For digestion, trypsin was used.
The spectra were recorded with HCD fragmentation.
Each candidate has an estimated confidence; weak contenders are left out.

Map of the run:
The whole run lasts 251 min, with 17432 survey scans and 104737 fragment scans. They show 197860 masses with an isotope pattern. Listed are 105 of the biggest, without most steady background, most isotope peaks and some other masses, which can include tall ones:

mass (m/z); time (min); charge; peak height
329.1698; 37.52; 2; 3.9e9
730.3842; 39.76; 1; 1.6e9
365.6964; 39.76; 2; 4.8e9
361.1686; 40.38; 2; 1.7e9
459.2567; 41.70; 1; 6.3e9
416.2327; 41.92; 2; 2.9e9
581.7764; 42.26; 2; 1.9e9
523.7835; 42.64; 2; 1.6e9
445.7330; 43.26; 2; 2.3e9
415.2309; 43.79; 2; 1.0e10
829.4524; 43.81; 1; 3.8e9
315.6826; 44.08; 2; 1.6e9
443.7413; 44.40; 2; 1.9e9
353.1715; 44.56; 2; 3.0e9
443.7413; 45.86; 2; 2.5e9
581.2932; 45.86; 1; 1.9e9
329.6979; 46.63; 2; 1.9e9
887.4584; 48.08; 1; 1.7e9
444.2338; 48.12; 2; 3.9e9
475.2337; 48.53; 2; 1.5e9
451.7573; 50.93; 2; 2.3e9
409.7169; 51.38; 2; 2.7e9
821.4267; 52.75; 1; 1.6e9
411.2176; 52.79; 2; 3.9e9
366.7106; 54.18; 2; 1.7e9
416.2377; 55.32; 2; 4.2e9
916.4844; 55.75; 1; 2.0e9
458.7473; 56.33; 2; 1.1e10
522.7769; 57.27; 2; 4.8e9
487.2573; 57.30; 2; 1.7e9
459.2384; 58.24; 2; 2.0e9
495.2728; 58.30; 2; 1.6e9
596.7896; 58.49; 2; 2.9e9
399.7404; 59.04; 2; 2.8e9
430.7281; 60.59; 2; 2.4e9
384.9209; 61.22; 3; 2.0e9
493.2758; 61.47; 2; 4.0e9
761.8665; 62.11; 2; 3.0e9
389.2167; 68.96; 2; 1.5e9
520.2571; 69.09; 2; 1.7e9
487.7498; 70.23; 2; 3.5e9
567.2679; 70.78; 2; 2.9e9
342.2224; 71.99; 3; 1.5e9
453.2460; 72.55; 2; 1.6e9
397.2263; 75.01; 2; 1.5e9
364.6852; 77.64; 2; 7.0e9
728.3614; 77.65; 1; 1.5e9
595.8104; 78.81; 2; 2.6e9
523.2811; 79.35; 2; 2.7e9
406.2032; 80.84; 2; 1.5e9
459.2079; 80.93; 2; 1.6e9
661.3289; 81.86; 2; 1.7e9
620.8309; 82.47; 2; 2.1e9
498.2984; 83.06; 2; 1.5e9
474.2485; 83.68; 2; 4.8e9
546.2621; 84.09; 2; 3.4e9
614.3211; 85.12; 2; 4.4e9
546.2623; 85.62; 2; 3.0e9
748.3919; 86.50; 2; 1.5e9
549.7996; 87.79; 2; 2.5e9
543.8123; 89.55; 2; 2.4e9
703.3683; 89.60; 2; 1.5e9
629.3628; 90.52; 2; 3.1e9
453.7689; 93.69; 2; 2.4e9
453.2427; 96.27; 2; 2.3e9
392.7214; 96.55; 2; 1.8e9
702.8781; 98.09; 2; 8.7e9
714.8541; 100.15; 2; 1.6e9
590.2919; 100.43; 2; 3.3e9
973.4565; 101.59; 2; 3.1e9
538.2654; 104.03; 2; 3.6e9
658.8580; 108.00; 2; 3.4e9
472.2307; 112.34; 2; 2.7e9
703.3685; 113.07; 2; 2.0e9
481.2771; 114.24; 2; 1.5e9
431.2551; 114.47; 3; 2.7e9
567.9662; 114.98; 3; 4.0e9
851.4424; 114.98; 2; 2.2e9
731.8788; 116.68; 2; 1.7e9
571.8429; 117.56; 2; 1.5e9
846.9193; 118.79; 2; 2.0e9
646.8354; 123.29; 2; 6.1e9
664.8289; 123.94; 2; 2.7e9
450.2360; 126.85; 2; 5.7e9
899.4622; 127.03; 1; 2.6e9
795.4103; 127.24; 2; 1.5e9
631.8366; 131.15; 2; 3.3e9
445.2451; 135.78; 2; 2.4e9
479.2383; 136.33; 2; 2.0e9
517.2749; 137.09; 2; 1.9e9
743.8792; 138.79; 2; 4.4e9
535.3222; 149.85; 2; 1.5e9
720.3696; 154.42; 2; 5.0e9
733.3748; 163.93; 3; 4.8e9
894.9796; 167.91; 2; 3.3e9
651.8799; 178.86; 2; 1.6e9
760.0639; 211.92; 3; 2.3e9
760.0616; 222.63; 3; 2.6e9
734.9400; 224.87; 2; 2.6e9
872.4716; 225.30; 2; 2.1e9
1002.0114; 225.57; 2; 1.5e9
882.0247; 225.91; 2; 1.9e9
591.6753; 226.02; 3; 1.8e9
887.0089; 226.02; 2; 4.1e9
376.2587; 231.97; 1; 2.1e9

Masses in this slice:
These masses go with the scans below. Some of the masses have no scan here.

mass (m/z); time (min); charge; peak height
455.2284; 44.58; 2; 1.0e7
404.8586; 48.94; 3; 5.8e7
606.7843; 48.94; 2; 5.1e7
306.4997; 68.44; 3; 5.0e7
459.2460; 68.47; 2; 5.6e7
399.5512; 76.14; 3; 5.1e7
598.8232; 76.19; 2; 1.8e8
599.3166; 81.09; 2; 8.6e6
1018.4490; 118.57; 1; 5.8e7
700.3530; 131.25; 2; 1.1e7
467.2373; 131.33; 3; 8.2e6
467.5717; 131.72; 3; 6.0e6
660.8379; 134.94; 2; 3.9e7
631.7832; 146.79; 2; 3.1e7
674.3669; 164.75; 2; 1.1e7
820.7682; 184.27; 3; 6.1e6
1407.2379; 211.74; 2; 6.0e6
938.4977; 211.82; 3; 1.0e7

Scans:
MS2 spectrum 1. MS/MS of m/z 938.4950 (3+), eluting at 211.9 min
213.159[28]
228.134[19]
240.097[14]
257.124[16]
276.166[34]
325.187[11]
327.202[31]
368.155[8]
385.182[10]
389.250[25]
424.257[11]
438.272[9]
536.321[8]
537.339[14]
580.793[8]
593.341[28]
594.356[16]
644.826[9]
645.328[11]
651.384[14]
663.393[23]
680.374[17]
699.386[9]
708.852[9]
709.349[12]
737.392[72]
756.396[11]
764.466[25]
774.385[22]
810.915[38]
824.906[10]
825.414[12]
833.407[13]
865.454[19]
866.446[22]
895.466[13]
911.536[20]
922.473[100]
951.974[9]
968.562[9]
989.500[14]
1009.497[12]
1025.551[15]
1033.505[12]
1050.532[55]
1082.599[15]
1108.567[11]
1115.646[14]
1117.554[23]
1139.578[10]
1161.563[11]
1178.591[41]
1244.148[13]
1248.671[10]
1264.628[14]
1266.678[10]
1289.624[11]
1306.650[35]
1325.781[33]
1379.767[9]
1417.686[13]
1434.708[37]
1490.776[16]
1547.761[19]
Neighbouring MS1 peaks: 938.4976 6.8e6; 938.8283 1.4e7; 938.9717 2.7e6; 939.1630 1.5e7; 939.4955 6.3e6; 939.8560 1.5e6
Peaks accounted for: 228.13 internal LGG, 257.12 internal QQ, 276.17 y2, 325.19 internal NPL, 385.18 internal QQQ, 389.25 y3, 424.26 b4, 438.27 internal PLGGL, 536.32 y4, 580.79 y11-H2O^2+, 593.34 y5, 644.83 y12-H2O^2+, 645.33 y12-H2O^2+ 13C, 651.38 b7, 680.37 y6, 708.85 y13-H2O^2+, 709.35 y13-NH3^2+, 737.39 y7, 865.45 y8, 922.47 y9, 1033.51 y10-NH3, 1050.53 y10, 1139.58 b23^2+, 1161.56 y11-NH3, 1178.59 y11, 1248.67 b13-H2O, 1266.68 b13, 1289.62 y12-NH3, 1306.65 y12, 1379.77 b14, 1417.69 y13-NH3, 1434.71 y13
Likeliest peptide: VNPLGGLFGRGPTIQQQQGQGSGFITR (prob. 98%)

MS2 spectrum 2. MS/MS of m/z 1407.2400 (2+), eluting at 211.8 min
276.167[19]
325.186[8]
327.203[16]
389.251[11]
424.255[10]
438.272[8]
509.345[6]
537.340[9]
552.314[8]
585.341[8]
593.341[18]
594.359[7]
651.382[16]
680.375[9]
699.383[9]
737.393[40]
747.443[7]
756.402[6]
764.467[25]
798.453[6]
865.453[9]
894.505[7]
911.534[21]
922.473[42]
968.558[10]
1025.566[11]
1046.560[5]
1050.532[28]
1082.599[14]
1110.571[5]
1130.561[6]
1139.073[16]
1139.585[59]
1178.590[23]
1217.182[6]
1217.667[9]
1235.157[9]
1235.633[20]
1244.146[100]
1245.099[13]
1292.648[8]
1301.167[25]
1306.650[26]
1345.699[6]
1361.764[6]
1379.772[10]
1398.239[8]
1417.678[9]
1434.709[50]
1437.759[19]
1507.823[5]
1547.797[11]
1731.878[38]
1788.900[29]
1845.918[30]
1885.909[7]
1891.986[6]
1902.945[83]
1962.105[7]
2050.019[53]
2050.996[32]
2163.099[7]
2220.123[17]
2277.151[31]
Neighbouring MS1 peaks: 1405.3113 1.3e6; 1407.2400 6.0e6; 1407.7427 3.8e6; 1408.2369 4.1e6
Same neutral mass as scan 1, in a different charge state and at about the same time. Shared peaks include scan 1's y6, y7, y8, y9, y10, y11, y12 and y13.
Peaks accounted for: 276.17 y2, 325.19 internal NPL, 389.25 y3, 424.26 b4, 438.27 internal PLGGL, 585.34 internal PLGGLF, 593.34 y5, 651.38 b7, 680.38 y6, 737.39 y7, 798.45 b8, 865.45 y8, 922.47 y9, 1050.53 y10, 1139.59 b23^2+, 1178.59 y11, 1306.65 y12, 1361.76 b14-H2O, 1379.77 b14, 1398.24 precursor-H2O^2+, 1417.68 y13-NH3, 1434.71 y13, 1547.80 y14, 2163.10 y20
Likeliest peptide: VNPLGGLFGRGPTIQQQQGQGSGFITR (prob. 98%)

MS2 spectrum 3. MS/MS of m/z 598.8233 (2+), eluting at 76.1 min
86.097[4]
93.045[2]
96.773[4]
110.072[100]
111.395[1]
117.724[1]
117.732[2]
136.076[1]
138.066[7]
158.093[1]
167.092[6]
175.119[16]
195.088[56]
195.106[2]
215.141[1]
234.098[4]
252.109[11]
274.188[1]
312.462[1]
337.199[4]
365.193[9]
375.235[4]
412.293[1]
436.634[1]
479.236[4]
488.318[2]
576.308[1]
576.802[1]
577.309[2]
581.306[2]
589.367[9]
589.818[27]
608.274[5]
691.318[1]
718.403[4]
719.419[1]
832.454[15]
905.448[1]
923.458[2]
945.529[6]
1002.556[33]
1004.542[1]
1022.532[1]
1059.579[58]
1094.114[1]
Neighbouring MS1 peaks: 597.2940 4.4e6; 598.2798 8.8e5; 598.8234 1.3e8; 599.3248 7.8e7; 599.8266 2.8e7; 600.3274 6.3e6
Peaks accounted for: 86.10 imm L/I, 110.07 imm H, 158.09 y1-NH3, 167.09 a2, 175.12 y1, 195.09 b2, 215.14 internal TI, 234.10 b3-H2O, 252.11 b3, 274.19 y2, 337.20 a4, 365.19 b4, 375.24 y3, 479.24 b5, 488.32 y4, 589.37 y5, 589.82 precursor-H2O^2+, 608.27 b6, 691.32 b7-H2O, 718.40 y6, 832.45 y7, 905.45 b9-H2O, 923.46 b9, 945.53 y8, 1002.56 y9, 1022.53 b10, 1059.58 y10
Likeliest peptide: HGGLNETITVR (prob. 99%)

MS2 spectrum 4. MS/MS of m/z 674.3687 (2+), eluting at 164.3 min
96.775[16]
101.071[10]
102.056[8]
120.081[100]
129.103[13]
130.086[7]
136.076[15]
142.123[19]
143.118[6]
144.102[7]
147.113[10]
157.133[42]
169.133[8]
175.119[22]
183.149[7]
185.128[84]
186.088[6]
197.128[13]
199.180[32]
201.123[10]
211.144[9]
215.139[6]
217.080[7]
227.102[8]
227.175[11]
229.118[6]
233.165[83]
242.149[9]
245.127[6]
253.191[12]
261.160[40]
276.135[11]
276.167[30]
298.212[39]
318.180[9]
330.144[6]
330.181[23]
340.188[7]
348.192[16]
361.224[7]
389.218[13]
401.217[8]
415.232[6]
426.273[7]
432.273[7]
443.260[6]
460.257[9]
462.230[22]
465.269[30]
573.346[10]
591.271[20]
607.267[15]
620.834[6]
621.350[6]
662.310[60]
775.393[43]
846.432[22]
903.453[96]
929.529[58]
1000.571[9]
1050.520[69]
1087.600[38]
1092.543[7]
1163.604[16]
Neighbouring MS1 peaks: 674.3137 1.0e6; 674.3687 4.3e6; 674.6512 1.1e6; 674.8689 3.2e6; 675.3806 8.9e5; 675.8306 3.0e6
Peaks accounted for: 102.06 imm E, 120.08 imm F, 157.13 a2, 175.12 y1, 185.13 b2, 199.18 internal LL-CO, 227.18 internal LL, 233.17 internal LF-CO, 242.15 internal GAI, 261.16 internal LF, 276.14 internal FGA, 276.17 y2, 298.21 b3, 318.18 internal LFG, 389.22 internal LFGA, 462.23 y4, 591.27 y5, 662.31 y6, 775.39 y7, 846.43 y8, 903.45 y9, 1050.52 y10, 1163.60 y11
Likeliest peptide: ALLFGAIAEGETR (prob. 99%)

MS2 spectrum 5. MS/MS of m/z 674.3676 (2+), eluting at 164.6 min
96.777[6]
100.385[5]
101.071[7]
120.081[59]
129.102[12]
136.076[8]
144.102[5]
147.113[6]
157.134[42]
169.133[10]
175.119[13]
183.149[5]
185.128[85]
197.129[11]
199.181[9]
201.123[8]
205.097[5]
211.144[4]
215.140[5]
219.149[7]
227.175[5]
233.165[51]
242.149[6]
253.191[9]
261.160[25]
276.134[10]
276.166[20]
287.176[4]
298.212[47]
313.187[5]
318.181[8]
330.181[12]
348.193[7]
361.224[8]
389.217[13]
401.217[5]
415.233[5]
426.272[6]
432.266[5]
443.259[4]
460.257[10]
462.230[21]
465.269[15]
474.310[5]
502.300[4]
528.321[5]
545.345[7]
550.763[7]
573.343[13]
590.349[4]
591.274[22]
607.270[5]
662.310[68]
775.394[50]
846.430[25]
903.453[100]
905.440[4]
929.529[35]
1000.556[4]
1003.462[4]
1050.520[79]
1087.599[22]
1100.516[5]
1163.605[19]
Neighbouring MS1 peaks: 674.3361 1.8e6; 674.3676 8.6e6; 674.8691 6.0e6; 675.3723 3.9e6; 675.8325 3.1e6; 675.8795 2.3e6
Same precursor as scan 4 and at about the same time. Shared peaks include scan 4's y4, y5, y6, y7, y8, y9, y10 and y11.
Peaks accounted for: 120.08 imm F, 157.13 a2, 175.12 y1, 185.13 b2, 199.18 internal LL-CO, 205.10 internal FG, 227.18 internal LL, 233.17 internal LF-CO, 242.15 internal GAI, 261.16 internal LF, 276.13 internal FGA, 276.17 y2, 298.21 b3, 313.19 internal GAIA, 318.18 internal LFG, 389.22 internal LFGA, 462.23 y4, 474.31 a5, 502.30 b5, 545.35 a6, 573.34 b6, 591.27 y5, 662.31 y6, 775.39 y7, 846.43 y8, 903.45 y9, 1050.52 y10, 1163.61 y11
Likeliest peptide: ALLFGAIAEGETR (prob. 99%)

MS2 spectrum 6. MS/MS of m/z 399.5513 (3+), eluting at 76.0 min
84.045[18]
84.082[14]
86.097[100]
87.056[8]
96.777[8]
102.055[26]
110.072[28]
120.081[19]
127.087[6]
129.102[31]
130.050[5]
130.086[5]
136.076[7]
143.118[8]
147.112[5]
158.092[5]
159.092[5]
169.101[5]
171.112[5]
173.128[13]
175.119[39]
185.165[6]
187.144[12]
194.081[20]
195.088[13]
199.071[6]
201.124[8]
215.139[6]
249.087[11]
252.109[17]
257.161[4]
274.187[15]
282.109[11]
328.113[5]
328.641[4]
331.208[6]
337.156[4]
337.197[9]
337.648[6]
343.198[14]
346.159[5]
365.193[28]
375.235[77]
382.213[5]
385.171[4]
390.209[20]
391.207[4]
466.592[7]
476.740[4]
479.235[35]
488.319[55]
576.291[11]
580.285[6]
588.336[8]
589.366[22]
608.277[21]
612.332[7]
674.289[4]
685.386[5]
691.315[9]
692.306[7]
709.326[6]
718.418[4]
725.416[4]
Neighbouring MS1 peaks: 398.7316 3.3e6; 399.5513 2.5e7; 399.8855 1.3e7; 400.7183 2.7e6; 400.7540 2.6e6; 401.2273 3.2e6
Same neutral mass as scan 3, at another charge and at about the same time. Shared peaks include that scan's b4, b5, b6, y1, y2, y3, y4 and y5.
Peaks accounted for: 84.05 imm E-H2O, 86.10 imm L/I, 87.06 imm N, 102.06 imm E, 110.07 imm H, 143.12 internal GL-CO, 158.09 y1-NH3, 171.11 internal GL, 173.13 internal TV-CO, 175.12 y1, 187.14 internal TI-CO, 195.09 b2, 201.12 internal TV, 215.14 internal TI, 252.11 b3, 257.16 y2-NH3, 274.19 y2, 337.20 a4, 346.16 b7-H2O^2+, 365.19 b4, 375.24 y3, 479.24 b5, 488.32 y4, 580.29 a6, 589.37 y5, 608.28 b6, 691.32 b7-H2O, 692.31 b7-H2O 13C, 709.33 b7
Likeliest peptide: HGGLNETITVR (prob. 99%)

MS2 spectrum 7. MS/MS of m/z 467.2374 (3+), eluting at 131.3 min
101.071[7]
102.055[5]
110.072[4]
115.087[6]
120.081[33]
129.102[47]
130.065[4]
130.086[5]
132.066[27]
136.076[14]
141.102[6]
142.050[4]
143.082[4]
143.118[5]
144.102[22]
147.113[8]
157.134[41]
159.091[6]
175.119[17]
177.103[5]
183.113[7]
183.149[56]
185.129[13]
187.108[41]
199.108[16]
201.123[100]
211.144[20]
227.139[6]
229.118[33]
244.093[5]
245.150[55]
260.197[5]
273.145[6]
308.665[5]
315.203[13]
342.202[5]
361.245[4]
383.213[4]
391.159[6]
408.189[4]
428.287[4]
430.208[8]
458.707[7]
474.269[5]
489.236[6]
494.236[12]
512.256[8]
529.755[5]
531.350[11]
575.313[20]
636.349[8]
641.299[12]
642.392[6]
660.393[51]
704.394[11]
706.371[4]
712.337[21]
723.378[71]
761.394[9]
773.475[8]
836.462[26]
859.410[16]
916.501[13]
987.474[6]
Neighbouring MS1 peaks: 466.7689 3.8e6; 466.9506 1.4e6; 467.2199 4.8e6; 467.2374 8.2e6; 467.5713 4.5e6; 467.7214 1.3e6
Peaks accounted for: 102.06 imm E, 110.07 imm H, 120.08 imm F, 175.12 y1, 201.12 a2, 229.12 b2, 342.20 b3, 383.21 y3, 430.21 y7^2+, 494.24 y9^2+, 512.26 y4, 529.76 y10^2+, 641.30 y5, 712.34 y6, 859.41 y7, 987.47 y9
Likeliest peptide: DLLAAGFAEEHAR (prob. 99%)

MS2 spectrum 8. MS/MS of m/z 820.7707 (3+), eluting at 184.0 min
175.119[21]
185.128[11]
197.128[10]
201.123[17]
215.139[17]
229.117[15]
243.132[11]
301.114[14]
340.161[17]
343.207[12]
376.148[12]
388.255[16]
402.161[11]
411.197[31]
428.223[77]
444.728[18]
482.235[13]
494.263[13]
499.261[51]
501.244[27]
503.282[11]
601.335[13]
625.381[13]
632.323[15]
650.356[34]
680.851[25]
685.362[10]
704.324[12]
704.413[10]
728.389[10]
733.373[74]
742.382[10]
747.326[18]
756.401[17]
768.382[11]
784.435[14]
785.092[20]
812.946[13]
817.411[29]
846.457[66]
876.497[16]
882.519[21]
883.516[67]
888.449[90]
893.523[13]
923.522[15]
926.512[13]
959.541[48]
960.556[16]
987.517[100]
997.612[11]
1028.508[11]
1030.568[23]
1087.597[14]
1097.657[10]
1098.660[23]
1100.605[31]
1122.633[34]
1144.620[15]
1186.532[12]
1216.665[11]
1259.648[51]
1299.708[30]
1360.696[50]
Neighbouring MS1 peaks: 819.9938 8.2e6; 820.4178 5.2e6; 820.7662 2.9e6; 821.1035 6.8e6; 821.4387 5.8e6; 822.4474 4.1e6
Peaks accounted for: 185.13 internal IA, 197.13 internal LT-H2O, 201.12 internal DI-CO, 215.14 internal LT, 229.12 internal DI, 243.13 internal LE, 301.11 internal N[+0.9840]GQ, 388.26 y4, 402.16 internal TN[+0.9840]GQ, 444.73 b8^2+, 494.26 b9^2+, 503.28 y5, 632.32 y6, 680.85 y13^2+, 704.32 b6, 728.39 y14-H2O^2+, 733.37 y7, 742.38 b14-H2O^2+, 817.41 b7, 846.46 y8, 888.45 b8, 923.52 b9-CH4SO, 959.54 y9, 960.56 y9 13C, 987.52 b9, 1028.51 b19-NH3^2+, 1087.60 y10, 1100.61 b10, 1144.62 y11, 1259.65 y12, 1360.70 y13
Likeliest peptide: KAM[+15.9949]LEDIAVLTN[+0.9840]GQLITEDAGLK (prob. 99%)

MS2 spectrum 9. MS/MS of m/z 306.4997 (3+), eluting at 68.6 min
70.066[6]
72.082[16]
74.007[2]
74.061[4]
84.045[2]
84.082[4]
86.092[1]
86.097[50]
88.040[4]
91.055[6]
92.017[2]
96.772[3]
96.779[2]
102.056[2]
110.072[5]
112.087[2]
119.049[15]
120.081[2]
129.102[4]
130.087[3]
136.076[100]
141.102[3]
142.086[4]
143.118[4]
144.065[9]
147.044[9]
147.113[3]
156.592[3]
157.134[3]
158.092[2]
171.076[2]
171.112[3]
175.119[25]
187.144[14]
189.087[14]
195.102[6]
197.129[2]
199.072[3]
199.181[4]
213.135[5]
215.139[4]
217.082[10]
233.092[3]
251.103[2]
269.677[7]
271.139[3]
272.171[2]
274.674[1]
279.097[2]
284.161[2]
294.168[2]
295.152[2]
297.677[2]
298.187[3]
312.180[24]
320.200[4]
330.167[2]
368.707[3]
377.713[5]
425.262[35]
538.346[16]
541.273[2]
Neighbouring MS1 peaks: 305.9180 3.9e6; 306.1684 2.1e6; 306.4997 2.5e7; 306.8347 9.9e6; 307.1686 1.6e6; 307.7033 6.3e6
Peaks accounted for: 74.06 imm T, 86.10 imm L/I, 88.04 imm D, 110.07 imm H, 112.09 imm R-NH3, 136.08 imm Y, 156.59 y2^2+, 158.09 y1-NH3, 175.12 y1, 187.14 internal TL-CO, 189.09 internal DT-CO, 197.13 internal TL-H2O, 199.07 internal DT-H2O, 213.14 y3^2+, 215.14 internal TL, 217.08 internal DT, 251.10 a2, 269.68 y4^2+, 279.10 b2, 294.17 y2-H2O, 295.15 y2-NH3, 312.18 y2, 320.20 y5^2+, 330.17 internal DTL, 368.71 y6-H2O^2+, 377.71 y6^2+, 425.26 y3, 538.35 y4
Likeliest peptide: YDTLIHR (prob. 99%)

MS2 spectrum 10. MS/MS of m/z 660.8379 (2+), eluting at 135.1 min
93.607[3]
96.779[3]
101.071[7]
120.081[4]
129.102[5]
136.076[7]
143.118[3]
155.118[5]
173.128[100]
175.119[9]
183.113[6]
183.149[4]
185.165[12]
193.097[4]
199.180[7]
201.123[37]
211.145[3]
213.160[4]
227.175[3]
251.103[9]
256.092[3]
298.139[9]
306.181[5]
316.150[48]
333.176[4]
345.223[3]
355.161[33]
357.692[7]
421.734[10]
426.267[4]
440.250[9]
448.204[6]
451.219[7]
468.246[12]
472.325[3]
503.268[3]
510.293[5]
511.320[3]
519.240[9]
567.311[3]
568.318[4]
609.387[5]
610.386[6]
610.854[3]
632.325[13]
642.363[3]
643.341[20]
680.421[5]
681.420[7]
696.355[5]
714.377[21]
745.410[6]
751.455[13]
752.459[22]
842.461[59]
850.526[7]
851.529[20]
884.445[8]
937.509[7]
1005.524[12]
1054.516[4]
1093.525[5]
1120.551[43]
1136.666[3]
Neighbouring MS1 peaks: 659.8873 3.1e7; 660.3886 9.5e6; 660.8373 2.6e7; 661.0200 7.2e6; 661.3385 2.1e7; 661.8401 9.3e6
Peaks accounted for: 129.10 y1-H2O, 136.08 imm Y, 173.13 a2, 183.11 b2-H2O, 183.15 internal PI-CO, 199.18 internal IL-CO, 201.12 b2, 211.15 internal PI, 227.18 internal IL, 298.14 b3-H2O, 316.15 b3, 333.18 y3, 421.73 y8^2+, 448.20 y4, 503.27 y9^2+, 510.29 internal PILAD, 519.24 y5, 632.33 y6, 745.41 y7, 842.46 y8, 1005.52 y9, 1120.55 y10
Likeliest peptide: TVDYPILADADK (prob. 99%)

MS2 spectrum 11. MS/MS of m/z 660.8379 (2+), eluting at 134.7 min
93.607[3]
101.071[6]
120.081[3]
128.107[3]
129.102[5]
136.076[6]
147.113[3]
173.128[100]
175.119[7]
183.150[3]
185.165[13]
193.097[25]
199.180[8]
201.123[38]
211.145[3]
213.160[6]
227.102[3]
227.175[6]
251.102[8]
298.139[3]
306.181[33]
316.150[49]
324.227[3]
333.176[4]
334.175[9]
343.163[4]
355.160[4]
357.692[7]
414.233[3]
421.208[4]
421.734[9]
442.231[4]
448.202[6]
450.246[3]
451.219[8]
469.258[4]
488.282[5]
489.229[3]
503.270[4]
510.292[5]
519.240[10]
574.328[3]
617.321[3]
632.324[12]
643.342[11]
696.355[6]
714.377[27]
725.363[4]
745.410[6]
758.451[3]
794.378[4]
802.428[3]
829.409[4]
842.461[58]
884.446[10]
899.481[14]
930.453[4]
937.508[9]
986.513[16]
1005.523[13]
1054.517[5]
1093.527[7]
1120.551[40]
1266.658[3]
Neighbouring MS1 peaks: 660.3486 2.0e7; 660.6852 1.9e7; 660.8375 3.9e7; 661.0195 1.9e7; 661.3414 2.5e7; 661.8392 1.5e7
The same precursor as scan 10 and at about the same time. Recurring here: scan 10's y5, y6, y7, y8, y8^2+, y9, y9^2+ and y10.
Peaks accounted for: 129.10 y1-H2O, 136.08 imm Y, 147.11 y1, 173.13 a2, 183.15 internal PI-CO, 199.18 internal IL-CO, 201.12 b2, 211.15 internal PI, 227.18 internal IL, 298.14 b3-H2O, 316.15 b3, 324.23 internal PIL, 333.18 y3, 421.73 y8^2+, 448.20 y4, 489.23 internal DYPI, 503.27 y9^2+, 510.29 internal PILAD, 519.24 y5, 632.32 y6, 745.41 y7, 802.43 b7, 842.46 y8, 1005.52 y9, 1120.55 y10
Likeliest peptide: TVDYPILADADK (prob. 99%)

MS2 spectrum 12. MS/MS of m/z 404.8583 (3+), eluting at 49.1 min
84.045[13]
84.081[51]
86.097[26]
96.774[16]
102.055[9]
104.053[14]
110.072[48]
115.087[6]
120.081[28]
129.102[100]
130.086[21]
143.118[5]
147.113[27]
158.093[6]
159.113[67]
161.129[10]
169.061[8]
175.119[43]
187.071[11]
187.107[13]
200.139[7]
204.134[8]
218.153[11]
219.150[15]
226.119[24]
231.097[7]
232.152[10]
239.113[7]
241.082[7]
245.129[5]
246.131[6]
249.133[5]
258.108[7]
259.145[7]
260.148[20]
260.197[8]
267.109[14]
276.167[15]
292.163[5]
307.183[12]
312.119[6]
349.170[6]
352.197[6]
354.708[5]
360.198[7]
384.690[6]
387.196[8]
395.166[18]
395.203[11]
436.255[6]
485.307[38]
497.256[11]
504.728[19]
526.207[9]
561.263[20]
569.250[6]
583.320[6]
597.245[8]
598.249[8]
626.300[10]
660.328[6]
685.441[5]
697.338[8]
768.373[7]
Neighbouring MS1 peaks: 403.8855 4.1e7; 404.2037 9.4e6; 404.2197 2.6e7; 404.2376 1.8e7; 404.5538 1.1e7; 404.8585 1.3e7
Peaks accounted for: 84.05 imm E-H2O, 86.10 imm L/I, 102.06 imm E, 110.07 imm H, 158.09 y1-NH3, 175.12 y1, 249.13 y4^2+, 349.17 y6^2+, 360.20 y3, 384.69 y7^2+, 497.26 y4, 569.25 b6-H2O, 626.30 y5, 697.34 y6, 768.37 y7
Likeliest peptide: SLDEAAEHNAR (prob. 99%)

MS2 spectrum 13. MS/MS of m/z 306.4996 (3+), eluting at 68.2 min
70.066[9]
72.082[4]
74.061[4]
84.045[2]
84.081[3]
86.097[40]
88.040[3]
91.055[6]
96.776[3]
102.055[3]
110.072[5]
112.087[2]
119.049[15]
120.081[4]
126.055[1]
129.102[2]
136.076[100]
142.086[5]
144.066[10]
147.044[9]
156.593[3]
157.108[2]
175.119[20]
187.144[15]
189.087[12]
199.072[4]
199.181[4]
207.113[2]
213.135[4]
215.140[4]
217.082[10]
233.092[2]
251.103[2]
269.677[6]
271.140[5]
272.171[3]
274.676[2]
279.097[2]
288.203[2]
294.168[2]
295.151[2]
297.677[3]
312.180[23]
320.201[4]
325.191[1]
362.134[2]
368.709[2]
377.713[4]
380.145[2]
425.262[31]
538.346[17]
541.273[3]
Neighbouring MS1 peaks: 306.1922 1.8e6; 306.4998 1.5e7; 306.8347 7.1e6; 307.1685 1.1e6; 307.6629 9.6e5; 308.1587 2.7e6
Same precursor as scan 9 and at about the same time. Shared peaks include scan 9's y2, y2^2+, y3, y3^2+, y4, y4^2+, y5^2+ and y6^2+.
Peaks accounted for: 74.06 imm T, 86.10 imm L/I, 88.04 imm D, 110.07 imm H, 112.09 imm R-NH3, 136.08 imm Y, 156.59 y2^2+, 157.11 y1-H2O, 175.12 y1, 187.14 internal TL-CO, 189.09 internal DT-CO, 199.07 internal DT-H2O, 213.14 y3^2+, 215.14 internal TL, 217.08 internal DT, 251.10 a2, 269.68 y4^2+, 279.10 b2, 294.17 y2-H2O, 295.15 y2-NH3, 312.18 y2, 320.20 y5^2+, 362.13 b3-H2O, 368.71 y6-H2O^2+, 377.71 y6^2+, 380.15 b3, 425.26 y3, 538.35 y4
Likeliest peptide: YDTLIHR (prob. 99%)

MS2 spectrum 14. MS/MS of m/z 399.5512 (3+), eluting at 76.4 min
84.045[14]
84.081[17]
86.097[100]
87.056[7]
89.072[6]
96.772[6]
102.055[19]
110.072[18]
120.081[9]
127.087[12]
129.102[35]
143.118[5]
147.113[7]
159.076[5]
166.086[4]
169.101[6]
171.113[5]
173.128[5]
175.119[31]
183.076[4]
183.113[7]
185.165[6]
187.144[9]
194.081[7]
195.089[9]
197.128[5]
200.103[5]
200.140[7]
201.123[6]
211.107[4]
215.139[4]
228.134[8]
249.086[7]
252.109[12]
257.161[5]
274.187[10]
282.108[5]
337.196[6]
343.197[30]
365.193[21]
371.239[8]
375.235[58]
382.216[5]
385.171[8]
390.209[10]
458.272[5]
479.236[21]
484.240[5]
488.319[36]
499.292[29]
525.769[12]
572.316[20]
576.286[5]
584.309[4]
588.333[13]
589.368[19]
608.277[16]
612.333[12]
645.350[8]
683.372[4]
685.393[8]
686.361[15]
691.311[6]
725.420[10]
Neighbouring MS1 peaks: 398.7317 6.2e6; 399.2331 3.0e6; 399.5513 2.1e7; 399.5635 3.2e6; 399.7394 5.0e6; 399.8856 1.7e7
The same neutral mass as scan 3, at another charge and at about the same time. The peaks in common include scan 3's b4, b5, b6, y1, y2, y3, y4 and y5.
Peaks accounted for: 84.05 imm E-H2O, 86.10 imm L/I, 87.06 imm N, 102.06 imm E, 110.07 imm H, 143.12 internal GL-CO, 171.11 internal GL, 173.13 internal TV-CO, 175.12 y1, 183.11 internal TV-H2O, 187.14 internal TI-CO, 195.09 b2, 197.13 internal TI-H2O, 200.14 internal LN-CO, 201.12 internal TV, 215.14 internal TI, 228.13 internal LN, 252.11 b3, 257.16 y2-NH3, 274.19 y2, 337.20 a4, 365.19 b4, 375.24 y3, 479.24 b5, 488.32 y4, 589.37 y5, 608.28 b6, 691.31 b7-H2O
Likeliest peptide: HGGLNETITVR (prob. 99%)

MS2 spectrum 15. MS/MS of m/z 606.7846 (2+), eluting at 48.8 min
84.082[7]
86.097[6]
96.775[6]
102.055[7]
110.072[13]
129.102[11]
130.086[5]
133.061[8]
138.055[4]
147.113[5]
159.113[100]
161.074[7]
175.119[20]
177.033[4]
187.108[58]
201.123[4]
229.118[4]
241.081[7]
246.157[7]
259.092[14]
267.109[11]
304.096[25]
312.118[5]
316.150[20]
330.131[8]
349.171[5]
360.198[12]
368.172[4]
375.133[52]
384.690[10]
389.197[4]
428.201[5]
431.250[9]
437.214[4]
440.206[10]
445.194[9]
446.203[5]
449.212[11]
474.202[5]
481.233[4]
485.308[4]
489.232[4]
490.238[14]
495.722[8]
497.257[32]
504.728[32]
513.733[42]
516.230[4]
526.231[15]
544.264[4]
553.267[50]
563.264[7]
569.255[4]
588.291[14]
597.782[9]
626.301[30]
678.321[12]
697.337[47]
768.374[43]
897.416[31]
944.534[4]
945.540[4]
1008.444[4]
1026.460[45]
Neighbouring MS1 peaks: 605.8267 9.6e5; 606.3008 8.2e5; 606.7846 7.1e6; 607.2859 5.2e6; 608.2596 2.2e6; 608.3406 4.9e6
The same neutral mass as scan 12, in a different charge state and at about the same time. Shared peaks include that scan's y1, y3, y4, y5, y6, y6^2+, y7 and y7^2+.
Peaks accounted for: 86.10 imm L/I, 102.06 imm E, 110.07 imm H, 175.12 y1, 201.12 b2, 246.16 y2, 316.15 b3, 349.17 y6^2+, 360.20 y3, 384.69 y7^2+, 440.21 y8-H2O^2+, 445.19 b4, 446.20 b4 13C, 449.21 y8^2+, 497.26 y4, 516.23 b5, 563.26 y10^2+, 569.26 b6-H2O, 597.78 precursor-H2O^2+, 626.30 y5, 697.34 y6, 768.37 y7, 897.42 y8
Likeliest peptide: SLDEAAEHNAR (prob. 99%)

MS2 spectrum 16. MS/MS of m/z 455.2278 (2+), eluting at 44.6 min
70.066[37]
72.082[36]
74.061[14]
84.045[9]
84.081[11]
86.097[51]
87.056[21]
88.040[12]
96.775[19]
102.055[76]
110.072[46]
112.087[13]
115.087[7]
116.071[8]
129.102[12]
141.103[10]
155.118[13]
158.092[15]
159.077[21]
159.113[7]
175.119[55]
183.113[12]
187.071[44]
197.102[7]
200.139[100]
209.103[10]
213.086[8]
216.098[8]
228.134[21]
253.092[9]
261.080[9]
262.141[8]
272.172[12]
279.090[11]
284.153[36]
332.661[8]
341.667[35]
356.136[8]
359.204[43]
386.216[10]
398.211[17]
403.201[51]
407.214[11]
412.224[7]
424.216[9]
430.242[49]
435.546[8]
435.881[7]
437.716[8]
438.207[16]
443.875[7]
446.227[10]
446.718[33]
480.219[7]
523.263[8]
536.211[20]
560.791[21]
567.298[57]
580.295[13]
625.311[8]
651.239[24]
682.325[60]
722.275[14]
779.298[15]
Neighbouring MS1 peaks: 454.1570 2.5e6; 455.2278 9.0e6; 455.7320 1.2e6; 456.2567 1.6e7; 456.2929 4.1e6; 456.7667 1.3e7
Peaks accounted for: 70.07 imm P, 86.10 imm L/I, 87.06 a1, 88.04 imm D, 110.07 imm H, 112.09 imm R-NH3, 158.09 y1-NH3, 175.12 y1, 200.14 a2, 209.10 internal HA, 228.13 b2, 253.09 internal DH, 284.15 y5^2+, 332.66 y6-H2O^2+, 341.67 y6^2+, 359.20 y3, 398.21 y7^2+, 412.22 y4-H2O, 430.24 y4, 446.23 precursor-H2O^2+, 446.72 precursor-NH3^2+, 480.22 b4, 567.30 y5, 682.33 y6
Likeliest peptide: NIDHAPSR (prob. 90%)

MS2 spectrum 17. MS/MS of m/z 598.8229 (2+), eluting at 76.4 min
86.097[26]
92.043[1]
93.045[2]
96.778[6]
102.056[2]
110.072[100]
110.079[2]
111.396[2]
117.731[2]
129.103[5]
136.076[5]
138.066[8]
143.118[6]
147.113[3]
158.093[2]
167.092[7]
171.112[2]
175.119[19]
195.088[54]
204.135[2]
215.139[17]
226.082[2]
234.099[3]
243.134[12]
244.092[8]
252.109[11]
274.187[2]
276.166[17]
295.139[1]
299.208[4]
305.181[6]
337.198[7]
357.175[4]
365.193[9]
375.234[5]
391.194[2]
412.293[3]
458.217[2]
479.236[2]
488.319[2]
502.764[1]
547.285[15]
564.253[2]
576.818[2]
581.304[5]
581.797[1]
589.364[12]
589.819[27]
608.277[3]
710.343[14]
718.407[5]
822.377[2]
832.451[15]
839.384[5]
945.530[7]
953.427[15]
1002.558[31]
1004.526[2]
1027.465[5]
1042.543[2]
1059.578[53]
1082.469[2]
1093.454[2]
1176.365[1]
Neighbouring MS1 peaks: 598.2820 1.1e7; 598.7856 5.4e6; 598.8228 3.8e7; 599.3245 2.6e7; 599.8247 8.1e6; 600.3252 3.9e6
The same neutral mass as scan 14, in a different charge state and at about the same time. Shared peaks include scan 14's b4, b5, b6, y1, y2, y3, y4 and y5.
Peaks accounted for: 86.10 imm L/I, 102.06 imm E, 110.07 imm H, 143.12 internal GL-CO, 158.09 y1-NH3, 167.09 a2, 171.11 internal GL, 175.12 y1, 195.09 b2, 215.14 internal TI, 226.08 internal NE-H2O, 234.10 b3-H2O, 244.09 internal NE, 252.11 b3, 274.19 y2, 337.20 a4, 357.18 internal LNE, 365.19 b4, 375.23 y3, 458.22 internal LNET, 479.24 b5, 488.32 y4, 502.76 b10-H2O^2+, 589.36 y5, 589.82 precursor-H2O^2+, 608.28 b6, 718.41 y6, 832.45 y7, 945.53 y8, 1002.56 y9, 1042.54 y10-NH3, 1059.58 y10
Likeliest peptide: HGGLNETITVR (prob. 99%)

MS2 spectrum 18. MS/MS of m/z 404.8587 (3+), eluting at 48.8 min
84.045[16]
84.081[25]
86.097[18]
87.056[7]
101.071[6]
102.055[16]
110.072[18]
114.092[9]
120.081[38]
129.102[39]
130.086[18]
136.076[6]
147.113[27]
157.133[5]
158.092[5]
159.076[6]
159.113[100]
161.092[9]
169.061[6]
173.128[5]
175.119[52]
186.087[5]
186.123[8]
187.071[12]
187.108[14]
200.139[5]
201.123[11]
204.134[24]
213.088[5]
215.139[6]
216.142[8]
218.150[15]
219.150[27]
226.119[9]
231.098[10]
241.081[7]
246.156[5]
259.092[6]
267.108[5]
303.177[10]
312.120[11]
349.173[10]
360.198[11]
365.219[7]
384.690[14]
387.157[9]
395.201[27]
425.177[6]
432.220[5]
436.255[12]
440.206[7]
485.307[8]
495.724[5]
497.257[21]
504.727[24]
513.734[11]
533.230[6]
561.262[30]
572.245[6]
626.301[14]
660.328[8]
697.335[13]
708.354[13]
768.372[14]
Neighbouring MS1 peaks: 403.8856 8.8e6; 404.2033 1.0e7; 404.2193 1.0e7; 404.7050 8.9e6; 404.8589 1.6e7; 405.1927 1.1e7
The same neutral mass as scan 15, at another charge and at about the same time. The peaks in common include that scan's y2, y3, y4, y5, y6, y6^2+, y7 and y7^2+.
Peaks accounted for: 84.05 imm E-H2O, 86.10 imm L/I, 87.06 imm N, 102.06 imm E, 110.07 imm H, 158.09 y1-NH3, 173.13 a2, 175.12 y1, 201.12 b2, 246.16 y2, 349.17 y6^2+, 360.20 y3, 384.69 y7^2+, 440.21 y8-H2O^2+, 497.26 y4, 626.30 y5, 697.34 y6, 768.37 y7
Likeliest peptide: SLDEAAEHNAR (prob. 99%)

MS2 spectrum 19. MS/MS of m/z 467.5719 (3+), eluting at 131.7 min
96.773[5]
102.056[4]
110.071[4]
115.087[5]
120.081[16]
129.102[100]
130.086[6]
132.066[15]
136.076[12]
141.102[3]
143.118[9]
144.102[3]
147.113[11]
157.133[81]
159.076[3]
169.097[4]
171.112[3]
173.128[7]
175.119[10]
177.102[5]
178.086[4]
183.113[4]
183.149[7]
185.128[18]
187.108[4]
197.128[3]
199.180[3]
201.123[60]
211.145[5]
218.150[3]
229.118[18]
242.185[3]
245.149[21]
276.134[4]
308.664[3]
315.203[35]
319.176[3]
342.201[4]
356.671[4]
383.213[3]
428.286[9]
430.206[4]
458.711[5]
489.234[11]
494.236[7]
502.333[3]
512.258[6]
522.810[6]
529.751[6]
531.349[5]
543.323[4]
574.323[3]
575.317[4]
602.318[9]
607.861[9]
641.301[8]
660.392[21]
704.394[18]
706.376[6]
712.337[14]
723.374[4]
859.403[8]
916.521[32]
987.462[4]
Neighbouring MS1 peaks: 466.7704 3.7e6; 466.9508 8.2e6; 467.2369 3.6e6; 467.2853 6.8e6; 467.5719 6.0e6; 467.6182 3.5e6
Peaks accounted for: 102.06 imm E, 110.07 imm H, 120.08 imm F, 175.12 y1, 201.12 a2, 229.12 b2, 276.13 internal AGF, 342.20 b3, 356.67 y6^2+, 383.21 y3, 430.21 y7^2+, 458.71 y8^2+, 494.24 y9^2+, 512.26 y4, 529.75 y10^2+, 641.30 y5, 712.34 y6, 859.40 y7, 987.46 y9
Likeliest peptide: DLLAAGFAEEHAR with an M+1 precursor (prob. 99%)

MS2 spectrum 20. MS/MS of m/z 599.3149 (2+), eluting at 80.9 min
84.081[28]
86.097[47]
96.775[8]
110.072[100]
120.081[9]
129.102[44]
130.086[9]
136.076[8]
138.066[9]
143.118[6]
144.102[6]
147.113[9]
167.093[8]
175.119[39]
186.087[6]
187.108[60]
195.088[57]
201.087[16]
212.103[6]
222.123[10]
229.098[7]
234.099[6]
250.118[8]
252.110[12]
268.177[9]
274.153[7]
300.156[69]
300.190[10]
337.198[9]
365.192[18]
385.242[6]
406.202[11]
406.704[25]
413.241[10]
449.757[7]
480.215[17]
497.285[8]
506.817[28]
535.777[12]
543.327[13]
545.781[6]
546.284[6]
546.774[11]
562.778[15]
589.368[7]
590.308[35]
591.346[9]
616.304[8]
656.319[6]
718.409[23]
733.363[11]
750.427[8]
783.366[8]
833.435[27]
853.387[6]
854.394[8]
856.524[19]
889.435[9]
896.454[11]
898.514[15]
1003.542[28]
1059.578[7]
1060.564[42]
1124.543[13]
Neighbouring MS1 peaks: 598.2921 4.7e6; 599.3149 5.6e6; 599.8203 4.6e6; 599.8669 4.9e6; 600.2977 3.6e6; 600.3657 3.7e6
Relative to scan 6, this peptide measures about 0.98 Da heavier. The peaks in common include scan 6's b2, b3, b4, y1 and y5.
Peaks accounted for: 86.10 imm L/I, 110.07 imm H, 167.09 a2, 175.12 y1, 195.09 b2, 234.10 b3-H2O, 252.11 b3, 337.20 a4, 365.19 b4, 589.37 y5, 590.31 precursor-H2O^2+, 718.41 y6, 833.44 y7, 1003.54 y9, 1060.56 y10
Likeliest peptide: HGGLN[+0.9840]ETITVR (prob. 99%)

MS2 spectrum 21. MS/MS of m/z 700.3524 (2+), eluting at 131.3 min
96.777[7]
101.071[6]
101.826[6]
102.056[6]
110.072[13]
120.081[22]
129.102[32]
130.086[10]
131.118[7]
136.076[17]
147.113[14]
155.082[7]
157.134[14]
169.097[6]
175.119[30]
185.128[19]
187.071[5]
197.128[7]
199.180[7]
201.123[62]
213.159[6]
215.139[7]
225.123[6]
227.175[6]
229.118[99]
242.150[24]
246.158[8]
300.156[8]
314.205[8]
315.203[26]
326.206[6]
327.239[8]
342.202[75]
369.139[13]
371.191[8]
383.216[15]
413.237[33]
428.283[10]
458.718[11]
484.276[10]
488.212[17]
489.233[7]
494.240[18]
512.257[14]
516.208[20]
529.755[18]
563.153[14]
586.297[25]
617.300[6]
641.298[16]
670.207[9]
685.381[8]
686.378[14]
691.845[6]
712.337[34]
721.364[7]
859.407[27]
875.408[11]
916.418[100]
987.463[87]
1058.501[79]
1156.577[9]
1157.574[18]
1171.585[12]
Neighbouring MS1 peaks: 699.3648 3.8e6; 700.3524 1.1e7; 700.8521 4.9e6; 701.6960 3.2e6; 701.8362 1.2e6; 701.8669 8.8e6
The same neutral mass as scan 7, in a different charge state and at about the same time. The peaks in common include that scan's y3, y4, y5, y6, y7, y9, y9^2+ and y10^2+.
Peaks accounted for: 102.06 imm E, 110.07 imm H, 120.08 imm F, 157.13 internal LA-CO, 175.12 y1, 185.13 internal LA, 199.18 internal LL-CO, 201.12 a2, 227.18 internal LL, 229.12 b2, 246.16 y2, 314.21 a3, 342.20 b3, 383.22 y3, 413.24 b4, 458.72 y8^2+, 484.28 b5, 494.24 y9^2+, 512.26 y4, 529.76 y10^2+, 586.30 y11^2+, 641.30 y5, 691.85 precursor-NH3^2+, 712.34 y6, 859.41 y7, 916.42 y8, 987.46 y9, 1058.50 y10, 1171.59 y11
Likeliest peptide: DLLAAGFAEEHAR (prob. 99%)

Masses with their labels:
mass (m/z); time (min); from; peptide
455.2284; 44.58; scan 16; NIDHAPSR
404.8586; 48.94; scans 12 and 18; SLDEAAEHNAR
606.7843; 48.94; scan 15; SLDEAAEHNAR
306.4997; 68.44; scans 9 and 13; YDTLIHR
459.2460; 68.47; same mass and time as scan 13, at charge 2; YDTLIHR
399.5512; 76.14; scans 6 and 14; HGGLNETITVR
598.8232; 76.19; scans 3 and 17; HGGLNETITVR
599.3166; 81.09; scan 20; HGGLN[+0.9840]ETITVR
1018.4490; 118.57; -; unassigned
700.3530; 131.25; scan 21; DLLAAGFAEEHAR
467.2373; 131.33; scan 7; DLLAAGFAEEHAR
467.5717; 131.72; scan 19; DLLAAGFAEEHAR with an M+1 precursor
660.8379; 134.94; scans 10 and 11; TVDYPILADADK
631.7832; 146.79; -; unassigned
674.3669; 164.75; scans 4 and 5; ALLFGAIAEGETR
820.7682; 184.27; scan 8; KAM[+15.9949]LEDIAVLTN[+0.9840]GQLITEDAGLK
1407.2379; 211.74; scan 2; VNPLGGLFGRGPTIQQQQGQGSGFITR
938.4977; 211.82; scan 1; VNPLGGLFGRGPTIQQQQGQGSGFITR